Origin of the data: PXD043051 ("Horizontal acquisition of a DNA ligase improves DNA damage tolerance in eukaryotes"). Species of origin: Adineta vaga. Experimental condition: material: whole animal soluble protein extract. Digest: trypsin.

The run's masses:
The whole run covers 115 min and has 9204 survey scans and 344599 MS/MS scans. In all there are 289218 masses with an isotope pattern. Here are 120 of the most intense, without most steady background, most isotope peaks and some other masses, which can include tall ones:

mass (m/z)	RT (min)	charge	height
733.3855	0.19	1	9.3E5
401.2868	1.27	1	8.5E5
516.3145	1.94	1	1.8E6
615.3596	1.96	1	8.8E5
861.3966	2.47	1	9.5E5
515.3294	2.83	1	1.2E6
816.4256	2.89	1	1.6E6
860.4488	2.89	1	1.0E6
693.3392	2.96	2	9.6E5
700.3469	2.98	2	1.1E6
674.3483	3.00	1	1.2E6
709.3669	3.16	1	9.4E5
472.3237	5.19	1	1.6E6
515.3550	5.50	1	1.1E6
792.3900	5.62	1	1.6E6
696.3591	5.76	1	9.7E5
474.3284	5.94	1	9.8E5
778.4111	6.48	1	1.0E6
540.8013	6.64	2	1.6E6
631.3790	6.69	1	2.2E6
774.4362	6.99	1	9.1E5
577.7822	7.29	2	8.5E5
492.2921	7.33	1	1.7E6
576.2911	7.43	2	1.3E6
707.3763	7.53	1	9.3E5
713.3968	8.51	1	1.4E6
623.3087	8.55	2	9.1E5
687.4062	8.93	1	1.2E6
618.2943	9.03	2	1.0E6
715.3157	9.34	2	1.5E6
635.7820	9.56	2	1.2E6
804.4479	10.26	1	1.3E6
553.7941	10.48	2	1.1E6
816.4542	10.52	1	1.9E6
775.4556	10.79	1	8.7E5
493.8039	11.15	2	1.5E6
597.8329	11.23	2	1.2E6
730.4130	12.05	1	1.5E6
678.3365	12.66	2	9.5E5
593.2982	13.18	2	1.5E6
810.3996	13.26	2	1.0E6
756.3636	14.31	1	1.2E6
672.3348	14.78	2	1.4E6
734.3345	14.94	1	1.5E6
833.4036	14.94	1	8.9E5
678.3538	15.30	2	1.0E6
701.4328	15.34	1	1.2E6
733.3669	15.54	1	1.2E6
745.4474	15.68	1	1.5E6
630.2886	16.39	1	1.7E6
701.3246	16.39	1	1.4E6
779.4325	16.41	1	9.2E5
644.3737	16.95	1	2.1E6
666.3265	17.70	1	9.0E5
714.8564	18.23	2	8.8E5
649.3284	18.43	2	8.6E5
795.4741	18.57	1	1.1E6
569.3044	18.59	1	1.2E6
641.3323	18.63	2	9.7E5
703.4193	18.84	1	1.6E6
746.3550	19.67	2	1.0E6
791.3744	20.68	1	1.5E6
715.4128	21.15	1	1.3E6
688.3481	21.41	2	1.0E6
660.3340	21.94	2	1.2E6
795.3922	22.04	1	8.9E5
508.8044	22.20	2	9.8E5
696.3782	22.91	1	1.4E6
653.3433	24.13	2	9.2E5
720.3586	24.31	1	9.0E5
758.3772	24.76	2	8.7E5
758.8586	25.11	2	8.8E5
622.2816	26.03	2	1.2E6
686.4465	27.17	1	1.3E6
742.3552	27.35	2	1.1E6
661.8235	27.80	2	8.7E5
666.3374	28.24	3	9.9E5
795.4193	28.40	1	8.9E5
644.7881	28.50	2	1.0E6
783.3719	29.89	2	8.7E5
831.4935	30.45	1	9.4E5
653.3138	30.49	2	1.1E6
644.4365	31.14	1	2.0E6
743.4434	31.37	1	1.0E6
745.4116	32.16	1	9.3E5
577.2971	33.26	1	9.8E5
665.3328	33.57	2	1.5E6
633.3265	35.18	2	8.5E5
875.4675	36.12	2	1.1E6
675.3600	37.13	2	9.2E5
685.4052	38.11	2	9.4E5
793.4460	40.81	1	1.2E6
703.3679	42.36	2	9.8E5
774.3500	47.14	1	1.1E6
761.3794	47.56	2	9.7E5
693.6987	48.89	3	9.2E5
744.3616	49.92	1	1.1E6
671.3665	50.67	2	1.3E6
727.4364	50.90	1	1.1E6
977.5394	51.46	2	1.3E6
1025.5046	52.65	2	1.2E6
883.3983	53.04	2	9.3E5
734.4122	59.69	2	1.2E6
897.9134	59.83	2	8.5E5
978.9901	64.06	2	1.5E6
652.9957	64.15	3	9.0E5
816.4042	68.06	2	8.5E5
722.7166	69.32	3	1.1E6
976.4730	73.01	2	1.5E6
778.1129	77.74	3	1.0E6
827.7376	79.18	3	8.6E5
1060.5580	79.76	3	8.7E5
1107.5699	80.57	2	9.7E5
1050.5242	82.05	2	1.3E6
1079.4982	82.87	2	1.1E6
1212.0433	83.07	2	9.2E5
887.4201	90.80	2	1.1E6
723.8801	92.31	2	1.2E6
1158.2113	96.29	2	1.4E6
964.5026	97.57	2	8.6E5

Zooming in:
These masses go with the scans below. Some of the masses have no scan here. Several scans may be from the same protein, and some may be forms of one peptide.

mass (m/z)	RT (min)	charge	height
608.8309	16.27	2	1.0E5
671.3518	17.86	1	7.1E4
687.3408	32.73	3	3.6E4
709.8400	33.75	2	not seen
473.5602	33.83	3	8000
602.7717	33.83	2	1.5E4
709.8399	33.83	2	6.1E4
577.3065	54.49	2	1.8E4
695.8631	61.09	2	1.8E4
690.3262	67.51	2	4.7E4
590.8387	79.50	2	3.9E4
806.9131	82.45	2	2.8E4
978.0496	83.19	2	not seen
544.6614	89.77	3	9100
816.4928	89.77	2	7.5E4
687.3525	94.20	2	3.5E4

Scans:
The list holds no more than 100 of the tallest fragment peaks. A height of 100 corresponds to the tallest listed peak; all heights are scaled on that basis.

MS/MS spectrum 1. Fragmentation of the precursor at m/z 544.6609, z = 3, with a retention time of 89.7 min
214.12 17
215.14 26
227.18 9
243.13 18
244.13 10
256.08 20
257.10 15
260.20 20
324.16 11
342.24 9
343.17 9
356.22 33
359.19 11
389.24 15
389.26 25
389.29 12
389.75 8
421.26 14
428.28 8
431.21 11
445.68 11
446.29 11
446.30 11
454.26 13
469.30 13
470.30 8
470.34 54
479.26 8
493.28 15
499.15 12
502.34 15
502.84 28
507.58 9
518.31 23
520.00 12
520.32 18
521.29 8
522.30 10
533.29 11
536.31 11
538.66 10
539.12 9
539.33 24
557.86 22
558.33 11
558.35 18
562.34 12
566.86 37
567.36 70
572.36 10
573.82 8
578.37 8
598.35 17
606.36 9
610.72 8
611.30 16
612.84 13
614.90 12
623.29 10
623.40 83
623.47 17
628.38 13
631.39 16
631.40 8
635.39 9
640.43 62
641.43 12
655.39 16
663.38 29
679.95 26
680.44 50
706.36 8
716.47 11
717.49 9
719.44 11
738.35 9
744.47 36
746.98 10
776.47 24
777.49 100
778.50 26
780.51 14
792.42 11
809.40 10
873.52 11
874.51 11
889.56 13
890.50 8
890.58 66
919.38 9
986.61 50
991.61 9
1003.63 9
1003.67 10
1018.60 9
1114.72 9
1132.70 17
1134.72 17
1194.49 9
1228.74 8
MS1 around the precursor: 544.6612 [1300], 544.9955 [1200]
Interpretation: GSEILEILHGLPLIK, 99%
From: 26S proteasome non-ATPase regulatory subunit 6 (EDS130_LOCUS16953, A0A814JSQ4, Adineta ricciae)
Annotation:
260.20  y2
470.34  y4
640.43  y6
777.49  y7
389.26  y7^2+
890.58  y8
1003.67  y9
502.34  y9^2+
1132.70  y10
566.86  y10^2+
623.40  y11^2+
679.95  y12^2+
744.47  y13^2+
1114.72  y10-H2O
557.86  y10-H2O^2+
558.35  y10-NH3^2+
1228.74  y11-NH3
614.90  y11-NH3^2+
611.30  b6-H2O
538.66  prec-H2O^3+
356.22  internal EIL
421.26  internal ILHG
469.30  internal ILEI

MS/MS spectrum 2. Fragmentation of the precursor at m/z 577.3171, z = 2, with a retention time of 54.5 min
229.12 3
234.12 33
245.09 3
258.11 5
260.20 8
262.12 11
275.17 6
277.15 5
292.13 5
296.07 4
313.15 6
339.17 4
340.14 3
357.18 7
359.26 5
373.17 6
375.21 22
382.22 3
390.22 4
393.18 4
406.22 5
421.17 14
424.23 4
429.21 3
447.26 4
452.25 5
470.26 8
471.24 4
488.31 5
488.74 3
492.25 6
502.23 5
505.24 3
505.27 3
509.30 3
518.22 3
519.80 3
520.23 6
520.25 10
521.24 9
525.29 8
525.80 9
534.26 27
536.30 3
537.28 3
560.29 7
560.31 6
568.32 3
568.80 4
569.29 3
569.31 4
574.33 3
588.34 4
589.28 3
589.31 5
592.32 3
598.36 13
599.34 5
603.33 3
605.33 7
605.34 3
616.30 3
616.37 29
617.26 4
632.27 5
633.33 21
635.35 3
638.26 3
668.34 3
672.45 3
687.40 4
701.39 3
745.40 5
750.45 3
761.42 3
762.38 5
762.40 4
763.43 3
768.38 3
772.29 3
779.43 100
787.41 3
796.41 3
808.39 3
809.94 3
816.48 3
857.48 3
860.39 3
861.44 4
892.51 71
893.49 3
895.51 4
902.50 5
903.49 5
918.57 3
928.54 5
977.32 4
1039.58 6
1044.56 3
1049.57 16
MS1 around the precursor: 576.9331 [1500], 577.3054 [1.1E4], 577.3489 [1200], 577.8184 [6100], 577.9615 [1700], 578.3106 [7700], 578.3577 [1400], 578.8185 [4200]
Interpretation: NFLYQEVIK, 99%
From: 26S proteasome non-ATPase regulatory subunit 6 (EDS130_LOCUS16953, A0A814JSQ4, Adineta ricciae)
Annotation:
260.20  y2
359.26  y3
488.31  y4
616.37  y5
779.43  y6
390.22  y6^2+
892.51  y7
1039.58  y8
262.12  b2
375.21  b3
598.36  y5-H2O
599.34  y5-NH3
761.42  y6-H2O
762.40  y6-NH3
245.09  b2-NH3
520.25  b4-H2O
521.24  b4-NH3
234.12  a2
568.32  prec-H2O^2+
568.80  prec-NH3^2+
258.11  internal QE
277.15  internal LY
292.13  internal YQ
421.17  internal YQE
470.26  internal QEVI
534.26  internal LYQE

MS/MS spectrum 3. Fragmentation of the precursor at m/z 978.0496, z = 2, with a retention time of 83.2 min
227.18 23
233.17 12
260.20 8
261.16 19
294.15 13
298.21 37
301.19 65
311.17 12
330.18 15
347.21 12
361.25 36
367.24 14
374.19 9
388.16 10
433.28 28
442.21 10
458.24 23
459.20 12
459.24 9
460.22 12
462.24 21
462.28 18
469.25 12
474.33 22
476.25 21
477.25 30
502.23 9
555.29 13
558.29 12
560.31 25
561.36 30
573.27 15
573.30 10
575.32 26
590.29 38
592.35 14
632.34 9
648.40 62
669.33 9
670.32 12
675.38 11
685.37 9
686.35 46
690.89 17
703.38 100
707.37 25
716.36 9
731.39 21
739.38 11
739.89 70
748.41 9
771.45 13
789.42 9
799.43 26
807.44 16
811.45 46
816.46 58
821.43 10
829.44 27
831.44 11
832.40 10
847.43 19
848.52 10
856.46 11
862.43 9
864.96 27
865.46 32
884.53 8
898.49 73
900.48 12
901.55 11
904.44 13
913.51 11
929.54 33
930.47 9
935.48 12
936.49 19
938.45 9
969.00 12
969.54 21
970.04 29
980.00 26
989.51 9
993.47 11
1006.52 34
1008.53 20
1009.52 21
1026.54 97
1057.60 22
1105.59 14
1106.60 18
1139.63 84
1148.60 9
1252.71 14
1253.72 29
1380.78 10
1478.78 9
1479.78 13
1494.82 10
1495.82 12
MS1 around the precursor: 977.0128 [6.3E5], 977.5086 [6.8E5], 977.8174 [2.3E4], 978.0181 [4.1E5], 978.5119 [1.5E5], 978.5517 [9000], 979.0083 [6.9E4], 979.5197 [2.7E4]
Interpretation: IIAYNQLLQSYSSLTLK, 99%
From: 26S proteasome non-ATPase regulatory subunit 6 (EDS130_LOCUS16953, A0A814JSQ4, Adineta ricciae)
Annotation:
260.20  y2
361.25  y3
474.33  y4
561.36  y5
648.40  y6
811.45  y7
898.49  y8
1026.54  y9
1139.63  y10
1252.71  y11
1380.78  y12
690.89  y12^2+
1494.82  y13
829.44  y14^2+
864.96  y15^2+
227.18  b2
298.21  b3
575.32  b5
703.38  b6
816.46  b7
929.54  b8
1057.60  b9
1008.53  y9-H2O
1009.52  y9-NH3
856.46  y15-NH3^2+
558.29  b5-NH3
685.37  b6-H2O
686.35  b6-NH3
799.43  b7-NH3
675.38  a6
901.55  a8
969.54  prec-NH3^2+
462.24  internal IAYN
865.46  y15^2+ isotope
970.04  prec-NH3^2+ isotope
1495.82  y13 isotope
Another precursor seems to contribute: FLSQPFQVAEVFTGTPGK/2 at m/z 977.01, with b2 261.16, y3 301.19, b4 476.25, y6 560.31, b5 573.30, y7 707.37, y9 935.48, y10 1006.52, y11 1105.59

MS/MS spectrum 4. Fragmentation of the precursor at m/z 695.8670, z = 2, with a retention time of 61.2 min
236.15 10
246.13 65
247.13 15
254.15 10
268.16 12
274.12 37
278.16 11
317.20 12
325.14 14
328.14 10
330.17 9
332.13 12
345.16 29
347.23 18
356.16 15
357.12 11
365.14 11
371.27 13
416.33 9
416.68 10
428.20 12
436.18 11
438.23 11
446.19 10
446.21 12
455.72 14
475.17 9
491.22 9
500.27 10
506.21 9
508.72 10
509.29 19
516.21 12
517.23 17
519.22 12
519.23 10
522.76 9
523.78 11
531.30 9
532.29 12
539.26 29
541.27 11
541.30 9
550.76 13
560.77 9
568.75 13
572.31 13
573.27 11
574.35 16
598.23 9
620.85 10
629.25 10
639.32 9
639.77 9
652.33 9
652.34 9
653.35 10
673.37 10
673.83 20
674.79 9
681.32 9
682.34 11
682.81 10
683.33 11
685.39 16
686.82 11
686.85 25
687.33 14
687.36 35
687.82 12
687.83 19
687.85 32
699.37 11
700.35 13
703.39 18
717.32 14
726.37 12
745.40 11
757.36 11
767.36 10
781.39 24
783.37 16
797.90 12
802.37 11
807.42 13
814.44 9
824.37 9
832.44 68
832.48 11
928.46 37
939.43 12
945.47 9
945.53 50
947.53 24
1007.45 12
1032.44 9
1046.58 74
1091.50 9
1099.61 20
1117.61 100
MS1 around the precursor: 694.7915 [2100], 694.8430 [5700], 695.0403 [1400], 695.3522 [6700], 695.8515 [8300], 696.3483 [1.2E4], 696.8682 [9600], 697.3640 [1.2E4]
Interpretation: C[+57.0215]LATIEENLLSK, 99%
From: 26S proteasome non-ATPase regulatory subunit 6 (EDS130_LOCUS16953, A0A814JSQ4, Adineta ricciae)
Annotation:
347.23  y3
574.35  y5
703.39  y6
832.44  y7
945.53  y8
1046.58  y9
523.78  y9^2+
1117.61  y10
274.12  b2
345.16  b3
446.21  b4
685.39  y6-H2O
814.44  y7-H2O
1099.61  y10-H2O
428.20  b4-H2O
541.27  b5-H2O
246.13  a2
686.85  prec-H2O^2+
687.36  prec-NH3^2+

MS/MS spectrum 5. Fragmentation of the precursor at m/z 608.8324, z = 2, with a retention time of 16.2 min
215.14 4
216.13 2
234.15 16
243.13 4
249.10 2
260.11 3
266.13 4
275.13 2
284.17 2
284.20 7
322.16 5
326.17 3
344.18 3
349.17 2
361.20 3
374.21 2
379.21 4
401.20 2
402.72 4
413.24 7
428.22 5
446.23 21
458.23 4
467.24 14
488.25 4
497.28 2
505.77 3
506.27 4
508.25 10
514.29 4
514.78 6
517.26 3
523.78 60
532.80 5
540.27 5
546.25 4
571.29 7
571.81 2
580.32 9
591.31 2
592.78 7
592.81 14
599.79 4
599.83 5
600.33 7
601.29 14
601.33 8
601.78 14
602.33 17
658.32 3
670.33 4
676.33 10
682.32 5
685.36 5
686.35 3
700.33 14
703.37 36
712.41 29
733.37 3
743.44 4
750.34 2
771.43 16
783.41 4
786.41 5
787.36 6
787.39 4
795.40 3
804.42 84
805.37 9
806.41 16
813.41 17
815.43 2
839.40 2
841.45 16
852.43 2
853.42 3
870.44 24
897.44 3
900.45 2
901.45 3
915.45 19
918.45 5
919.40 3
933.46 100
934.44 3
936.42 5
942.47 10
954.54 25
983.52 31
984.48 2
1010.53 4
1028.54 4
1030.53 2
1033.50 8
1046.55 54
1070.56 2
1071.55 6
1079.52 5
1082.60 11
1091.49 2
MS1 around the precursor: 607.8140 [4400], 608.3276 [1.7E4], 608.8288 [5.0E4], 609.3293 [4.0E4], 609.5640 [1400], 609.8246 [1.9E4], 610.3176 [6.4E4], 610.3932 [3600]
Interpretation: GIIETTRPDSK, 99%
From: 26S proteasome non-ATPase regulatory subunit 6 (EDS130_LOCUS16953, A0A814JSQ4, Adineta ricciae)
Annotation:
234.15  y2
349.17  y3
446.23  y4
602.33  y5
703.37  y6
804.42  y7
402.72  y7^2+
933.46  y8
467.24  y8^2+
1046.55  y9
523.78  y9^2+
580.32  y10^2+
284.20  b3
413.24  b4
514.29  b5
771.43  b7
983.52  b9
1070.56  b10
216.13  y2-H2O
428.22  y4-H2O
685.36  y6-H2O
686.35  y6-NH3
786.41  y7-H2O
787.39  y7-NH3
915.45  y8-H2O
458.23  y8-H2O^2+
1028.54  y9-H2O
514.78  y9-H2O^2+
571.81  y10-NH3^2+
743.44  a7
599.83  prec-H2O^2+
243.13  internal IE
326.17  internal IET-H2O
344.18  internal IET
488.25  internal ETTR
600.33  prec-H2O^2+ isotope

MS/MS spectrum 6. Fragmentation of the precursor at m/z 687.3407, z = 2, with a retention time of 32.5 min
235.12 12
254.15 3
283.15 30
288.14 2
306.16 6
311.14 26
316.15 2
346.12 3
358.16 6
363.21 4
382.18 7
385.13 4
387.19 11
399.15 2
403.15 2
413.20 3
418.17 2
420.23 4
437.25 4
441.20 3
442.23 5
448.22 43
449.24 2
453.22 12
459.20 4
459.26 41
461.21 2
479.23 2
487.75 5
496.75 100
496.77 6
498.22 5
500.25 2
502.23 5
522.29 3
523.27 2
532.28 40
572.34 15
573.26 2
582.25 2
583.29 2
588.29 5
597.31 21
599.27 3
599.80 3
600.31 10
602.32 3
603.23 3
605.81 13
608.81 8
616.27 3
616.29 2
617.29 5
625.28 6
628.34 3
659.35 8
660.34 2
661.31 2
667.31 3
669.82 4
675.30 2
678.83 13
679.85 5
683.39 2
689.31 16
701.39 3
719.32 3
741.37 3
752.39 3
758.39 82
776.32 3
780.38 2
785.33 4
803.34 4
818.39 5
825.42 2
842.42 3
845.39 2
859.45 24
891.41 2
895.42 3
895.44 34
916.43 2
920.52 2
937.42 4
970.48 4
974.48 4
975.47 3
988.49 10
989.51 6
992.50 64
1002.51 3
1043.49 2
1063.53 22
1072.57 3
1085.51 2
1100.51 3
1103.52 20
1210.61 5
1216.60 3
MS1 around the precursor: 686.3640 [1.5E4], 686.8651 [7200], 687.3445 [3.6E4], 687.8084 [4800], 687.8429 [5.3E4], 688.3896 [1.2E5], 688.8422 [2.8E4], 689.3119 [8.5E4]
Interpretation: YFAPHASYYVR, 99%
From: 26S proteasome non-ATPase regulatory subunit 6 (EDS130_LOCUS16953, A0A814JSQ4, Adineta ricciae)
Annotation:
437.25  y3
600.31  y4
758.39  y6
895.44  y7
448.22  y7^2+
992.50  y8
496.75  y8^2+
1063.53  y9
532.28  y9^2+
1210.61  y10
605.81  y10^2+
311.14  b2
382.18  b3
479.23  b4
616.29  b5
937.42  b8
420.23  y3-NH3
583.29  y4-NH3
974.48  y8-H2O
975.47  y8-NH3
487.75  y8-H2O^2+
523.27  y9-H2O^2+
283.15  a2
678.83  prec-NH3^2+
235.12  internal PH
306.16  internal APH
459.20  internal HASY
719.32  internal PHASYY

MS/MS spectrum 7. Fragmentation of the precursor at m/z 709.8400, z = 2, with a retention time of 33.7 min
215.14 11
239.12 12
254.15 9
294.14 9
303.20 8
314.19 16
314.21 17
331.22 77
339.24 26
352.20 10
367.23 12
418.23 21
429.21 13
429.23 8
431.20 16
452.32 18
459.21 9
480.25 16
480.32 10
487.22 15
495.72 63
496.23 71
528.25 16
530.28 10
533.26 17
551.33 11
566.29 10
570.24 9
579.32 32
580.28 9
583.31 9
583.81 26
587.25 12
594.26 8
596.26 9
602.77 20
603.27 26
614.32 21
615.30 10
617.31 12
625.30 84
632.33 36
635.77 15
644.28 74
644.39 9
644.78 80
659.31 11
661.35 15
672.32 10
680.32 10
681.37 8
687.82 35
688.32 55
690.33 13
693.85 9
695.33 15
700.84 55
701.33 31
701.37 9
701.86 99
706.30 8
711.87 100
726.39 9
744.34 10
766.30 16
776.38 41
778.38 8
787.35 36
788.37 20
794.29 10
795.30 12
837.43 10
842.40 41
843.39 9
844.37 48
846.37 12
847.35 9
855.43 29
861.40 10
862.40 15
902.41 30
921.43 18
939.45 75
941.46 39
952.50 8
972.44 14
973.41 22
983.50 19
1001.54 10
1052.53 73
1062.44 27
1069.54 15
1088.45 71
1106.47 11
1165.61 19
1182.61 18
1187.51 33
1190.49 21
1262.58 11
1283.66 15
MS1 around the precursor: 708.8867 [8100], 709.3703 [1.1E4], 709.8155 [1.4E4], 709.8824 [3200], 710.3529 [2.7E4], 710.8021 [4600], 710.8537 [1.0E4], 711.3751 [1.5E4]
Interpretation: TLVDEGGDWDRR, 99%
From: 26S proteasome non-ATPase regulatory subunit 6 (EDS130_LOCUS16953, A0A814JSQ4, Adineta ricciae)
Annotation:
331.22  y2
632.33  y4
861.40  y7
431.20  y7^2+
495.72  y8^2+
602.77  y10^2+
659.31  y11^2+
215.14  b2
314.21  b3
429.23  b4
615.30  b6
672.32  b7
787.35  b8
973.41  b9
1088.45  b10
314.19  y2-NH3
429.21  y3-NH3
614.32  y4-H2O
843.39  y7-H2O
844.37  y7-NH3
972.44  y8-H2O
1187.51  y10-NH3
594.26  y10-NH3^2+
700.84  prec-H2O^2+
701.33  prec-NH3^2+
496.23  y8^2+ isotope

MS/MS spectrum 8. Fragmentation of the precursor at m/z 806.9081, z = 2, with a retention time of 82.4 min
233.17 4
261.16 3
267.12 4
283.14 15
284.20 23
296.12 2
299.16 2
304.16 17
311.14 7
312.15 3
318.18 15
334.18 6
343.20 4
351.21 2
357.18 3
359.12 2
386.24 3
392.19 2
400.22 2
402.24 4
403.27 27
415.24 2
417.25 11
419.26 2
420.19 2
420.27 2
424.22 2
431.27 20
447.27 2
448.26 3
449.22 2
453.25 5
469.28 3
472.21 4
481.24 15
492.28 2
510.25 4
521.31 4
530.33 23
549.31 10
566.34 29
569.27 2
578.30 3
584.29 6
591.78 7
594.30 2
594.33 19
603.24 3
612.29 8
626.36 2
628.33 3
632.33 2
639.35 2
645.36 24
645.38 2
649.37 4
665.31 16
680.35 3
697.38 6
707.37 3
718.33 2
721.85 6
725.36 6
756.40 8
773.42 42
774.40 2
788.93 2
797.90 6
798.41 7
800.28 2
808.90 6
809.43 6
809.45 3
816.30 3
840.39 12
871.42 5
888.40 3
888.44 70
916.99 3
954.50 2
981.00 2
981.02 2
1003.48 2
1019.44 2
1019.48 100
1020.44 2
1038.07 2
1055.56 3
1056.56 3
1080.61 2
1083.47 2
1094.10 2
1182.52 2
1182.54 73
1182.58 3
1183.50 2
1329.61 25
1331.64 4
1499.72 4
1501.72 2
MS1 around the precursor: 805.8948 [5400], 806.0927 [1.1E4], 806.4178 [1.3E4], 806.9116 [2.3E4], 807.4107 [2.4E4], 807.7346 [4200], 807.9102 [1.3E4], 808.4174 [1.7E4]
Interpretation: LGLFYMDQDLIER, 99%
From: 26S proteasome non-ATPase regulatory subunit 6 (EDS130_LOCUS16953, A0A814JSQ4, Adineta ricciae)
Annotation:
304.16  y2
417.25  y3
530.33  y4
645.36  y5
773.42  y6
888.44  y7
1019.48  y8
510.25  y8^2+
1182.54  y9
591.78  y9^2+
1329.61  y10
665.31  y10^2+
721.85  y11^2+
1499.72  y12
284.20  b3
431.27  b4
594.33  b5
725.36  b6
840.39  b7
1083.47  b9
400.22  y3-NH3
628.33  y5-NH3
756.40  y6-NH3
871.42  y7-NH3
403.27  a4
566.34  a5
697.38  a6
797.90  prec-H2O^2+
283.14  internal FY-CO
311.14  internal FY
318.18  internal GLF
357.18  internal QDL
359.12  internal DQD
424.22  internal LFY
472.21  internal DQDL
481.24  internal GLFY
798.41  prec-H2O^2+ isotope

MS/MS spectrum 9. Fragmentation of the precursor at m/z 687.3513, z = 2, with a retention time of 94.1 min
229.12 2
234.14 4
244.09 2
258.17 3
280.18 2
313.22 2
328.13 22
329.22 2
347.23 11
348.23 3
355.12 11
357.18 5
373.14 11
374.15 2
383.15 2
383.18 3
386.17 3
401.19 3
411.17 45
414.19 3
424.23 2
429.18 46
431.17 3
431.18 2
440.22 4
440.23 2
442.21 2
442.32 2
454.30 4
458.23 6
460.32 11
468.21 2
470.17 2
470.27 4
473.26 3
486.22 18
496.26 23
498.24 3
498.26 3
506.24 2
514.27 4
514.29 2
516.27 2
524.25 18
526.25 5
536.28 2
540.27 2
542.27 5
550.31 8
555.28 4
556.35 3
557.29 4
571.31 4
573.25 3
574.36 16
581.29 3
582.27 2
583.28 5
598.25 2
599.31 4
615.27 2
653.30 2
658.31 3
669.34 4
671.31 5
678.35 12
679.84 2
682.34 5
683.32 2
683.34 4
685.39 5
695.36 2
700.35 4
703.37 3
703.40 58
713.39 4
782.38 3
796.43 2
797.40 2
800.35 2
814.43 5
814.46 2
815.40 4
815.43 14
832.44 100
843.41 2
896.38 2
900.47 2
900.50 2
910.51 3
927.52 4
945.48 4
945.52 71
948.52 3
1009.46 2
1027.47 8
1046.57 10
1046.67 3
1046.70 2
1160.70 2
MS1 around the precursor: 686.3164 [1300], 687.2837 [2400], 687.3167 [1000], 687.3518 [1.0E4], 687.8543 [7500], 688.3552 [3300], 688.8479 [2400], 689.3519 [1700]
Relative to scan 4, this peptide measures about 17.03 Da lighter. Shared peaks include that scan's y3, y5, y6, y7, y8 and y9. Shifted by that mass: scan 4's b3 to 328.13, b4 to 429.18.
Interpretation: C[+39.9949]LATIEENLLSK, 70%
From: 26S proteasome non-ATPase regulatory subunit 6 (EDS130_LOCUS16953, A0A814JSQ4, Adineta ricciae), if the peptide is right
Annotation:
234.14  y2
347.23  y3
460.32  y4
574.36  y5
703.40  y6
832.44  y7
945.52  y8
473.26  y8^2+
1046.57  y9
328.13  b3
429.18  b4
542.27  b5
671.31  b6
800.35  b7
1027.47  b9
329.22  y3-H2O
556.35  y5-H2O
685.39  y6-H2O
814.43  y7-H2O
927.52  y8-H2O
550.31  y10-H2O^2+
411.17  b4-H2O
524.25  b5-H2O
653.30  b6-H2O
896.38  b8-H2O
1009.46  b9-H2O
401.19  a4
514.27  a5
678.35  prec-H2O^2+
244.09  internal EN
355.12  internal EEN-H2O
357.18  internal ENL
373.14  internal EEN
486.22  internal IEEN

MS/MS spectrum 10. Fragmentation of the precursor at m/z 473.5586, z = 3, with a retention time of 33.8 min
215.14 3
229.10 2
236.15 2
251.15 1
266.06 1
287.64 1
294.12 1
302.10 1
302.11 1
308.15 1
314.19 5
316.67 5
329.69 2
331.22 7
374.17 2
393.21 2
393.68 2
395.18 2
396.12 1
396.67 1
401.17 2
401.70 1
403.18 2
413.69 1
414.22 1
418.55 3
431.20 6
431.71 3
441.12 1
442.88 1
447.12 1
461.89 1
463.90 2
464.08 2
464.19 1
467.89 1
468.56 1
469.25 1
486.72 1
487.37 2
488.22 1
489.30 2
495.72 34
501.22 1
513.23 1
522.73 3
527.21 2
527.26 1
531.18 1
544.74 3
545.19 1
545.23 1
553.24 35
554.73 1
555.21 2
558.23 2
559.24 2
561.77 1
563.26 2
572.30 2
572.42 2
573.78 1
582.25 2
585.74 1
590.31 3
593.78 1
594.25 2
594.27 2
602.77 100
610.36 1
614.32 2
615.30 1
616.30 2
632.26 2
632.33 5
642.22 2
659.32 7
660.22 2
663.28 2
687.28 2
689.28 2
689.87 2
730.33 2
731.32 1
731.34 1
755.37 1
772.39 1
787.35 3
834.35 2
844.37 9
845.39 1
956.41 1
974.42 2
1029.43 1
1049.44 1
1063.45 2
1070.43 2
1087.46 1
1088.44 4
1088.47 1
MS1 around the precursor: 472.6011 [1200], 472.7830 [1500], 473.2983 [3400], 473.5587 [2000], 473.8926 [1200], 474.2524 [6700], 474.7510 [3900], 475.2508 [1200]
The same neutral mass as scan 7, in a different charge state and at about the same time. Shared peaks include that scan's b8, b10, y2, y4, y7^2+, y8^2+, y10^2+ and y11^2+.
Interpretation: TLVDEGGDWDRR, 99%
From: 26S proteasome non-ATPase regulatory subunit 6 (EDS130_LOCUS16953, A0A814JSQ4, Adineta ricciae)
Annotation:
331.22  y2
632.33  y4
316.67  y4^2+
374.17  y5^2+
431.20  y7^2+
495.72  y8^2+
553.24  y9^2+
602.77  y10^2+
659.32  y11^2+
215.14  b2
615.30  b6
787.35  b8
1088.47  b10
314.19  y2-NH3
614.32  y4-H2O
308.15  y4-NH3^2+
730.33  y5-NH3
393.68  y6-H2O^2+
844.37  y7-NH3
486.72  y8-H2O^2+
1087.46  y9-H2O
1088.44  y9-NH3
593.78  y10-H2O^2+
594.25  y10-NH3^2+
1070.43  b10-H2O
467.89  prec-NH3^3+
302.10  internal DEG

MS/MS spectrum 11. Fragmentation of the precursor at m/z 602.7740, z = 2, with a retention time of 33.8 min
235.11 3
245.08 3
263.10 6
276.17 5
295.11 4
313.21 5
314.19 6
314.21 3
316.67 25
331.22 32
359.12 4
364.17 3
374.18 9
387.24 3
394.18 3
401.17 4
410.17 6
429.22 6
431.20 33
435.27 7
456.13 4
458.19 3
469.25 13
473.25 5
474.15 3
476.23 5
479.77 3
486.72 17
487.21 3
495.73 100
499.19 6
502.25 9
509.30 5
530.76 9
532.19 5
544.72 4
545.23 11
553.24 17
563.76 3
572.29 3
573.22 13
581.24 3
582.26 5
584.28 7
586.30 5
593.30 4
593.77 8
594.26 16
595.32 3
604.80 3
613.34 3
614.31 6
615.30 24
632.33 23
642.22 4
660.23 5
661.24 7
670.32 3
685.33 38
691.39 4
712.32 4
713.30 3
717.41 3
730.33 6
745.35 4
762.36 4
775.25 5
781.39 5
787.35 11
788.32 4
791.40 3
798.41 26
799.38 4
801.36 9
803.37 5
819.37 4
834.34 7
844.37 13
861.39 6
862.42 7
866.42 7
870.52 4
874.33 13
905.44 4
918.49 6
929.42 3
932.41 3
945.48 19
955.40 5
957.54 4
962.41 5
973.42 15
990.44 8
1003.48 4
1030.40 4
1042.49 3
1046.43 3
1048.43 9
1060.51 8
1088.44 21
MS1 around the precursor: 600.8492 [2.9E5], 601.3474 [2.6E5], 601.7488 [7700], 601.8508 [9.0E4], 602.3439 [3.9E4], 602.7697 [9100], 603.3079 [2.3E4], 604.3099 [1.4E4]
Against scan 10, this peptide measures about 214.12 Da lighter. The peaks in common include that scan's y2, y4, y5^2+, y7^2+, y8^2+ and y9^2+. Moved by the same mass: that scan's b8 to 573.22 (b6 here), b10 to 874.33 (b8 here).
Interpretation: VDEGGDWDRR, 99%
From: 26S proteasome non-ATPase regulatory subunit 6 (EDS130_LOCUS16953, A0A814JSQ4, Adineta ricciae)
Annotation:
331.22  y2
632.33  y4
374.18  y5^2+
861.39  y7
431.20  y7^2+
990.44  y8
495.73  y8^2+
553.24  y9^2+
401.17  b4
458.19  b5
573.22  b6
874.33  b8
313.21  y2-H2O
314.19  y2-NH3
429.22  y3-NH3
614.31  y4-H2O
615.30  y4-NH3
730.33  y5-NH3
787.35  y6-NH3
394.18  y6-NH3^2+
844.37  y7-NH3
973.42  y8-NH3
486.72  y8-H2O^2+
487.21  y8-NH3^2+
1088.44  y9-NH3
544.72  y9-NH3^2+
593.77  prec-H2O^2+
594.26  prec-NH3^2+
245.08  internal DE
359.12  internal DEGG

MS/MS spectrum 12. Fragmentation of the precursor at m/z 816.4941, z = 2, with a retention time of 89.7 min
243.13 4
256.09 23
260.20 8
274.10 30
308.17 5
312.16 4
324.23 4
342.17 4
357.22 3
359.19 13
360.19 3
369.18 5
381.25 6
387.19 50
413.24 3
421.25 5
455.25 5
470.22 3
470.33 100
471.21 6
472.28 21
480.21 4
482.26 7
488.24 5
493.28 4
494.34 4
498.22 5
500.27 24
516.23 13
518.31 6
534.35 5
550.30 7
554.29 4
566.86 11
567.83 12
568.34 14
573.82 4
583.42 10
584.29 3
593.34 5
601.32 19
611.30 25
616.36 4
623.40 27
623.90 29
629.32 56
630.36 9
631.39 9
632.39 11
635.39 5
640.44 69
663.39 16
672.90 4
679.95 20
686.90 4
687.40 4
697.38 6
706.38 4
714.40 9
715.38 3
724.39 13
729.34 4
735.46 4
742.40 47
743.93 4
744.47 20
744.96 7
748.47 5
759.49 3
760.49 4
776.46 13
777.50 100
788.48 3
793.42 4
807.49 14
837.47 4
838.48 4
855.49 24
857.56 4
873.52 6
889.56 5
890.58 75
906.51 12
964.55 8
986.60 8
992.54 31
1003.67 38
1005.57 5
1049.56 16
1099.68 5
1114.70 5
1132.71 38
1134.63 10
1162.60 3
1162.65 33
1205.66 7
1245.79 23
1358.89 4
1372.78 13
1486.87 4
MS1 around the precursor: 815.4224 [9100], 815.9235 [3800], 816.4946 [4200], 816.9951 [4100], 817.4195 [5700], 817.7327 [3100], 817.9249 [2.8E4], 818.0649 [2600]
Same neutral mass as scan 1, at another charge and at about the same time. The peaks in common include that scan's y7, y8, y9, y10, y10^2+, y11^2+, y12^2+ and y13^2+.
Interpretation: GSEILEILHGLPLIK, 99%
From: 26S proteasome non-ATPase regulatory subunit 6 (EDS130_LOCUS16953, A0A814JSQ4, Adineta ricciae)
Annotation:
260.20  y2
470.33  y4
583.42  y5
640.44  y6
777.50  y7
890.58  y8
1003.67  y9
1132.71  y10
566.86  y10^2+
1245.79  y11
623.40  y11^2+
1358.89  y12
679.95  y12^2+
744.47  y13^2+
274.10  b3
387.19  b4
500.27  b5
629.32  b6
742.40  b7
855.49  b8
992.54  b9
1049.56  b10
1162.65  b11
630.36  b12^2+
1372.78  b13
686.90  b13^2+
1114.70  y10-H2O
735.46  y13-H2O^2+
256.09  b3-H2O
369.18  b4-H2O
482.26  b5-H2O
611.30  b6-H2O
724.39  b7-H2O
837.47  b8-H2O
359.19  a4
472.28  a5
601.32  a6
714.40  a7
964.55  a9
807.49  prec-H2O^2+
243.13  internal EI
308.17  internal LHG
324.23  internal LPL
381.25  internal GLPL
421.25  internal ILHG
493.28  internal EILH
623.90  y11^2+ isotope
687.40  b13^2+ isotope
838.48  b8-H2O isotope

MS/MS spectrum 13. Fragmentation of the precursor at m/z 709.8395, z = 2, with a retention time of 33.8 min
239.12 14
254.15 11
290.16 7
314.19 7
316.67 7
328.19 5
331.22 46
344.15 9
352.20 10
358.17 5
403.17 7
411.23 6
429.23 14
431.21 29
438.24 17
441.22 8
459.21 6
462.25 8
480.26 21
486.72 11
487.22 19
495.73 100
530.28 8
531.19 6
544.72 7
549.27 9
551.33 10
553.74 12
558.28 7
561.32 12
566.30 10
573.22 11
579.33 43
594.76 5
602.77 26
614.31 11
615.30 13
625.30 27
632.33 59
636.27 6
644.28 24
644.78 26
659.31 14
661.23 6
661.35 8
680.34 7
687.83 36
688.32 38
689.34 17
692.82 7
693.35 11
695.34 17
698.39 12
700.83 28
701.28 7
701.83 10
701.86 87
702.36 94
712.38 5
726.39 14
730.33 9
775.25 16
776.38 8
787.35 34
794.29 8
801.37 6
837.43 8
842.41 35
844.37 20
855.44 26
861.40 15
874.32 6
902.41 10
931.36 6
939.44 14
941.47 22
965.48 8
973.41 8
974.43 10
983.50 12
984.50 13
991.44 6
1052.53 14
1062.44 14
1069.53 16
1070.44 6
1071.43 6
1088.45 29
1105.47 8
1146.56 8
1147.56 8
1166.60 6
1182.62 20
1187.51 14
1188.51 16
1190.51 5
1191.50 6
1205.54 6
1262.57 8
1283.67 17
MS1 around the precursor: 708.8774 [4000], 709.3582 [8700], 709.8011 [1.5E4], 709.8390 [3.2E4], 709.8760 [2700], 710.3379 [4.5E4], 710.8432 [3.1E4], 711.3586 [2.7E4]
Same precursor as scan 7 and at about the same time. Recurring here: that scan's b10, y2, y4, y7, y7^2+, y8^2+, y10^2+ and y11^2+.
Interpretation: TLVDEGGDWDRR, 99%
From: 26S proteasome non-ATPase regulatory subunit 6 (EDS130_LOCUS16953, A0A814JSQ4, Adineta ricciae)
Annotation:
331.22  y2
632.33  y4
861.40  y7
431.21  y7^2+
495.73  y8^2+
1105.47  y9
602.77  y10^2+
659.31  y11^2+
429.23  b4
558.28  b5
615.30  b6
787.35  b8
1088.45  b10
314.19  y2-NH3
614.31  y4-H2O
730.33  y5-NH3
844.37  y7-NH3
486.72  y8-H2O^2+
487.22  y8-NH3^2+
544.72  y9-NH3^2+
1187.51  y10-NH3
411.23  b4-H2O
1070.44  b10-H2O
530.28  a5
700.83  prec-H2O^2+
328.19  internal LVD
344.15  internal VDE
1188.51  y10-NH3 isotope

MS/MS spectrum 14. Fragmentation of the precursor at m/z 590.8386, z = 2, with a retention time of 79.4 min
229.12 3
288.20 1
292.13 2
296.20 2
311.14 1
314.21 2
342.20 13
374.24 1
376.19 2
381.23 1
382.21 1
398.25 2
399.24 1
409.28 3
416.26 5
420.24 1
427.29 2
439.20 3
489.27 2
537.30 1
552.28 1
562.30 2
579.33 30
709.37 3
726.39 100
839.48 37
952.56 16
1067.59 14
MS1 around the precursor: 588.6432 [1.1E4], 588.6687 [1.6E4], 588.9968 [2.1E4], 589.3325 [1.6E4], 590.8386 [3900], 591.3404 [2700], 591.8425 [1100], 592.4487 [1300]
Interpretation: LDLIFYQLR, 99%
From: 26S proteasome non-ATPase regulatory subunit 6 (EDS130_LOCUS16953, A0A814JSQ4, Adineta ricciae)
Annotation:
288.20  y2
416.26  y3
579.33  y4
726.39  y5
839.48  y6
420.24  y6^2+
952.56  y7
1067.59  y8
229.12  b2
342.20  b3
398.25  y3-H2O
399.24  y3-NH3
562.30  y4-NH3
709.37  y5-NH3
314.21  a3
292.13  internal YQ
374.24  internal LIF
439.20  internal FYQ
489.27  internal DLIF
552.28  internal IFYQ

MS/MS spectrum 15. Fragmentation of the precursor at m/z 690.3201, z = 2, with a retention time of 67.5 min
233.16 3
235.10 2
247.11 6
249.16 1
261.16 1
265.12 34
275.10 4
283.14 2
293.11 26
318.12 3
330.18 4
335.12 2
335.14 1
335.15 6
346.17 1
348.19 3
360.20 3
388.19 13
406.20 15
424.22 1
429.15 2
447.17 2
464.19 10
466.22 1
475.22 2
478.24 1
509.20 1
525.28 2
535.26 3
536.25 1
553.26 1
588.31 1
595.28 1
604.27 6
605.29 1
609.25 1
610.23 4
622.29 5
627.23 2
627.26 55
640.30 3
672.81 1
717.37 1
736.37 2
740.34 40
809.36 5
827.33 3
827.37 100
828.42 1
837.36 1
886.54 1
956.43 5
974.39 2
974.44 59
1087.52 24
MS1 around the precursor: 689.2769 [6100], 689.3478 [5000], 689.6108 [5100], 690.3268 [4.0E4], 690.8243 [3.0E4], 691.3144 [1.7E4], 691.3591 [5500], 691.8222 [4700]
Interpretation: EYLFSLYEC[+57.0215]R, 99%
From: 26S proteasome non-ATPase regulatory subunit 6 (EDS130_LOCUS16953, A0A814JSQ4, Adineta ricciae)
Annotation:
335.15  y2
464.19  y3
627.26  y4
740.34  y5
827.37  y6
974.44  y7
1087.52  y8
293.11  b2
406.20  b3
553.26  b4
640.30  b5
318.12  y2-NH3
447.17  y3-NH3
609.25  y4-H2O
610.23  y4-NH3
809.36  y6-H2O
956.43  y7-H2O
275.10  b2-H2O
388.19  b3-H2O
535.26  b4-H2O
622.29  b5-H2O
265.12  a2
233.16  internal LF-CO
261.16  internal LF
330.18  internal LFS-H2O
348.19  internal LFS
424.22  internal YLF

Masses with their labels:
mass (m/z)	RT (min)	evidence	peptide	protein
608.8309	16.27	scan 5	GIIETTRPDSK	26S proteasome non-ATPase regulatory subunit 6 (A0A814JSQ4)
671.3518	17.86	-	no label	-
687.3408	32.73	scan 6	YFAPHASYYVR	26S proteasome non-ATPase regulatory subunit 6 (A0A814JSQ4)
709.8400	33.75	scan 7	TLVDEGGDWDRR	26S proteasome non-ATPase regulatory subunit 6 (A0A814JSQ4)
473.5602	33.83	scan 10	TLVDEGGDWDRR	26S proteasome non-ATPase regulatory subunit 6 (A0A814JSQ4)
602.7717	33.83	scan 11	VDEGGDWDRR	26S proteasome non-ATPase regulatory subunit 6 (A0A814JSQ4)
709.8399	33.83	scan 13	TLVDEGGDWDRR	26S proteasome non-ATPase regulatory subunit 6 (A0A814JSQ4)
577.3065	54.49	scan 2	NFLYQEVIK	26S proteasome non-ATPase regulatory subunit 6 (A0A814JSQ4)
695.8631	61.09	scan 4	C[+57.0215]LATIEENLLSK	26S proteasome non-ATPase regulatory subunit 6 (A0A814JSQ4)
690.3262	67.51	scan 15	EYLFSLYEC[+57.0215]R	26S proteasome non-ATPase regulatory subunit 6 (A0A814JSQ4)
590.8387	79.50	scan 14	LDLIFYQLR	26S proteasome non-ATPase regulatory subunit 6 (A0A814JSQ4)
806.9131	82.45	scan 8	LGLFYMDQDLIER	26S proteasome non-ATPase regulatory subunit 6 (A0A814JSQ4)
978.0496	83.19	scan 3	IIAYNQLLQSYSSLTLK	26S proteasome non-ATPase regulatory subunit 6 (A0A814JSQ4)
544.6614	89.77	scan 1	GSEILEILHGLPLIK	26S proteasome non-ATPase regulatory subunit 6 (A0A814JSQ4)
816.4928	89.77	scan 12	GSEILEILHGLPLIK	26S proteasome non-ATPase regulatory subunit 6 (A0A814JSQ4)
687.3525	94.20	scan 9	C[+39.9949]LATIEENLLSK (uncertain)	26S proteasome non-ATPase regulatory subunit 6 (A0A814JSQ4), if the peptide is right

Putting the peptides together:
- Scans 1, 2, 3, 4, 5, 6, 7, 8, 10, 11, 12, 13, 14 and 15: 11 peptides of 26S proteasome non-ATPase regulatory subunit 6 (EDS130_LOCUS16953, A0A814JSQ4, Adineta ricciae). These scans cover residues 146-167, 174-185, 251-275, 282-293, 296-306, 310-326 and 361-380 of its 398 residues. Scan 9 may belong here too.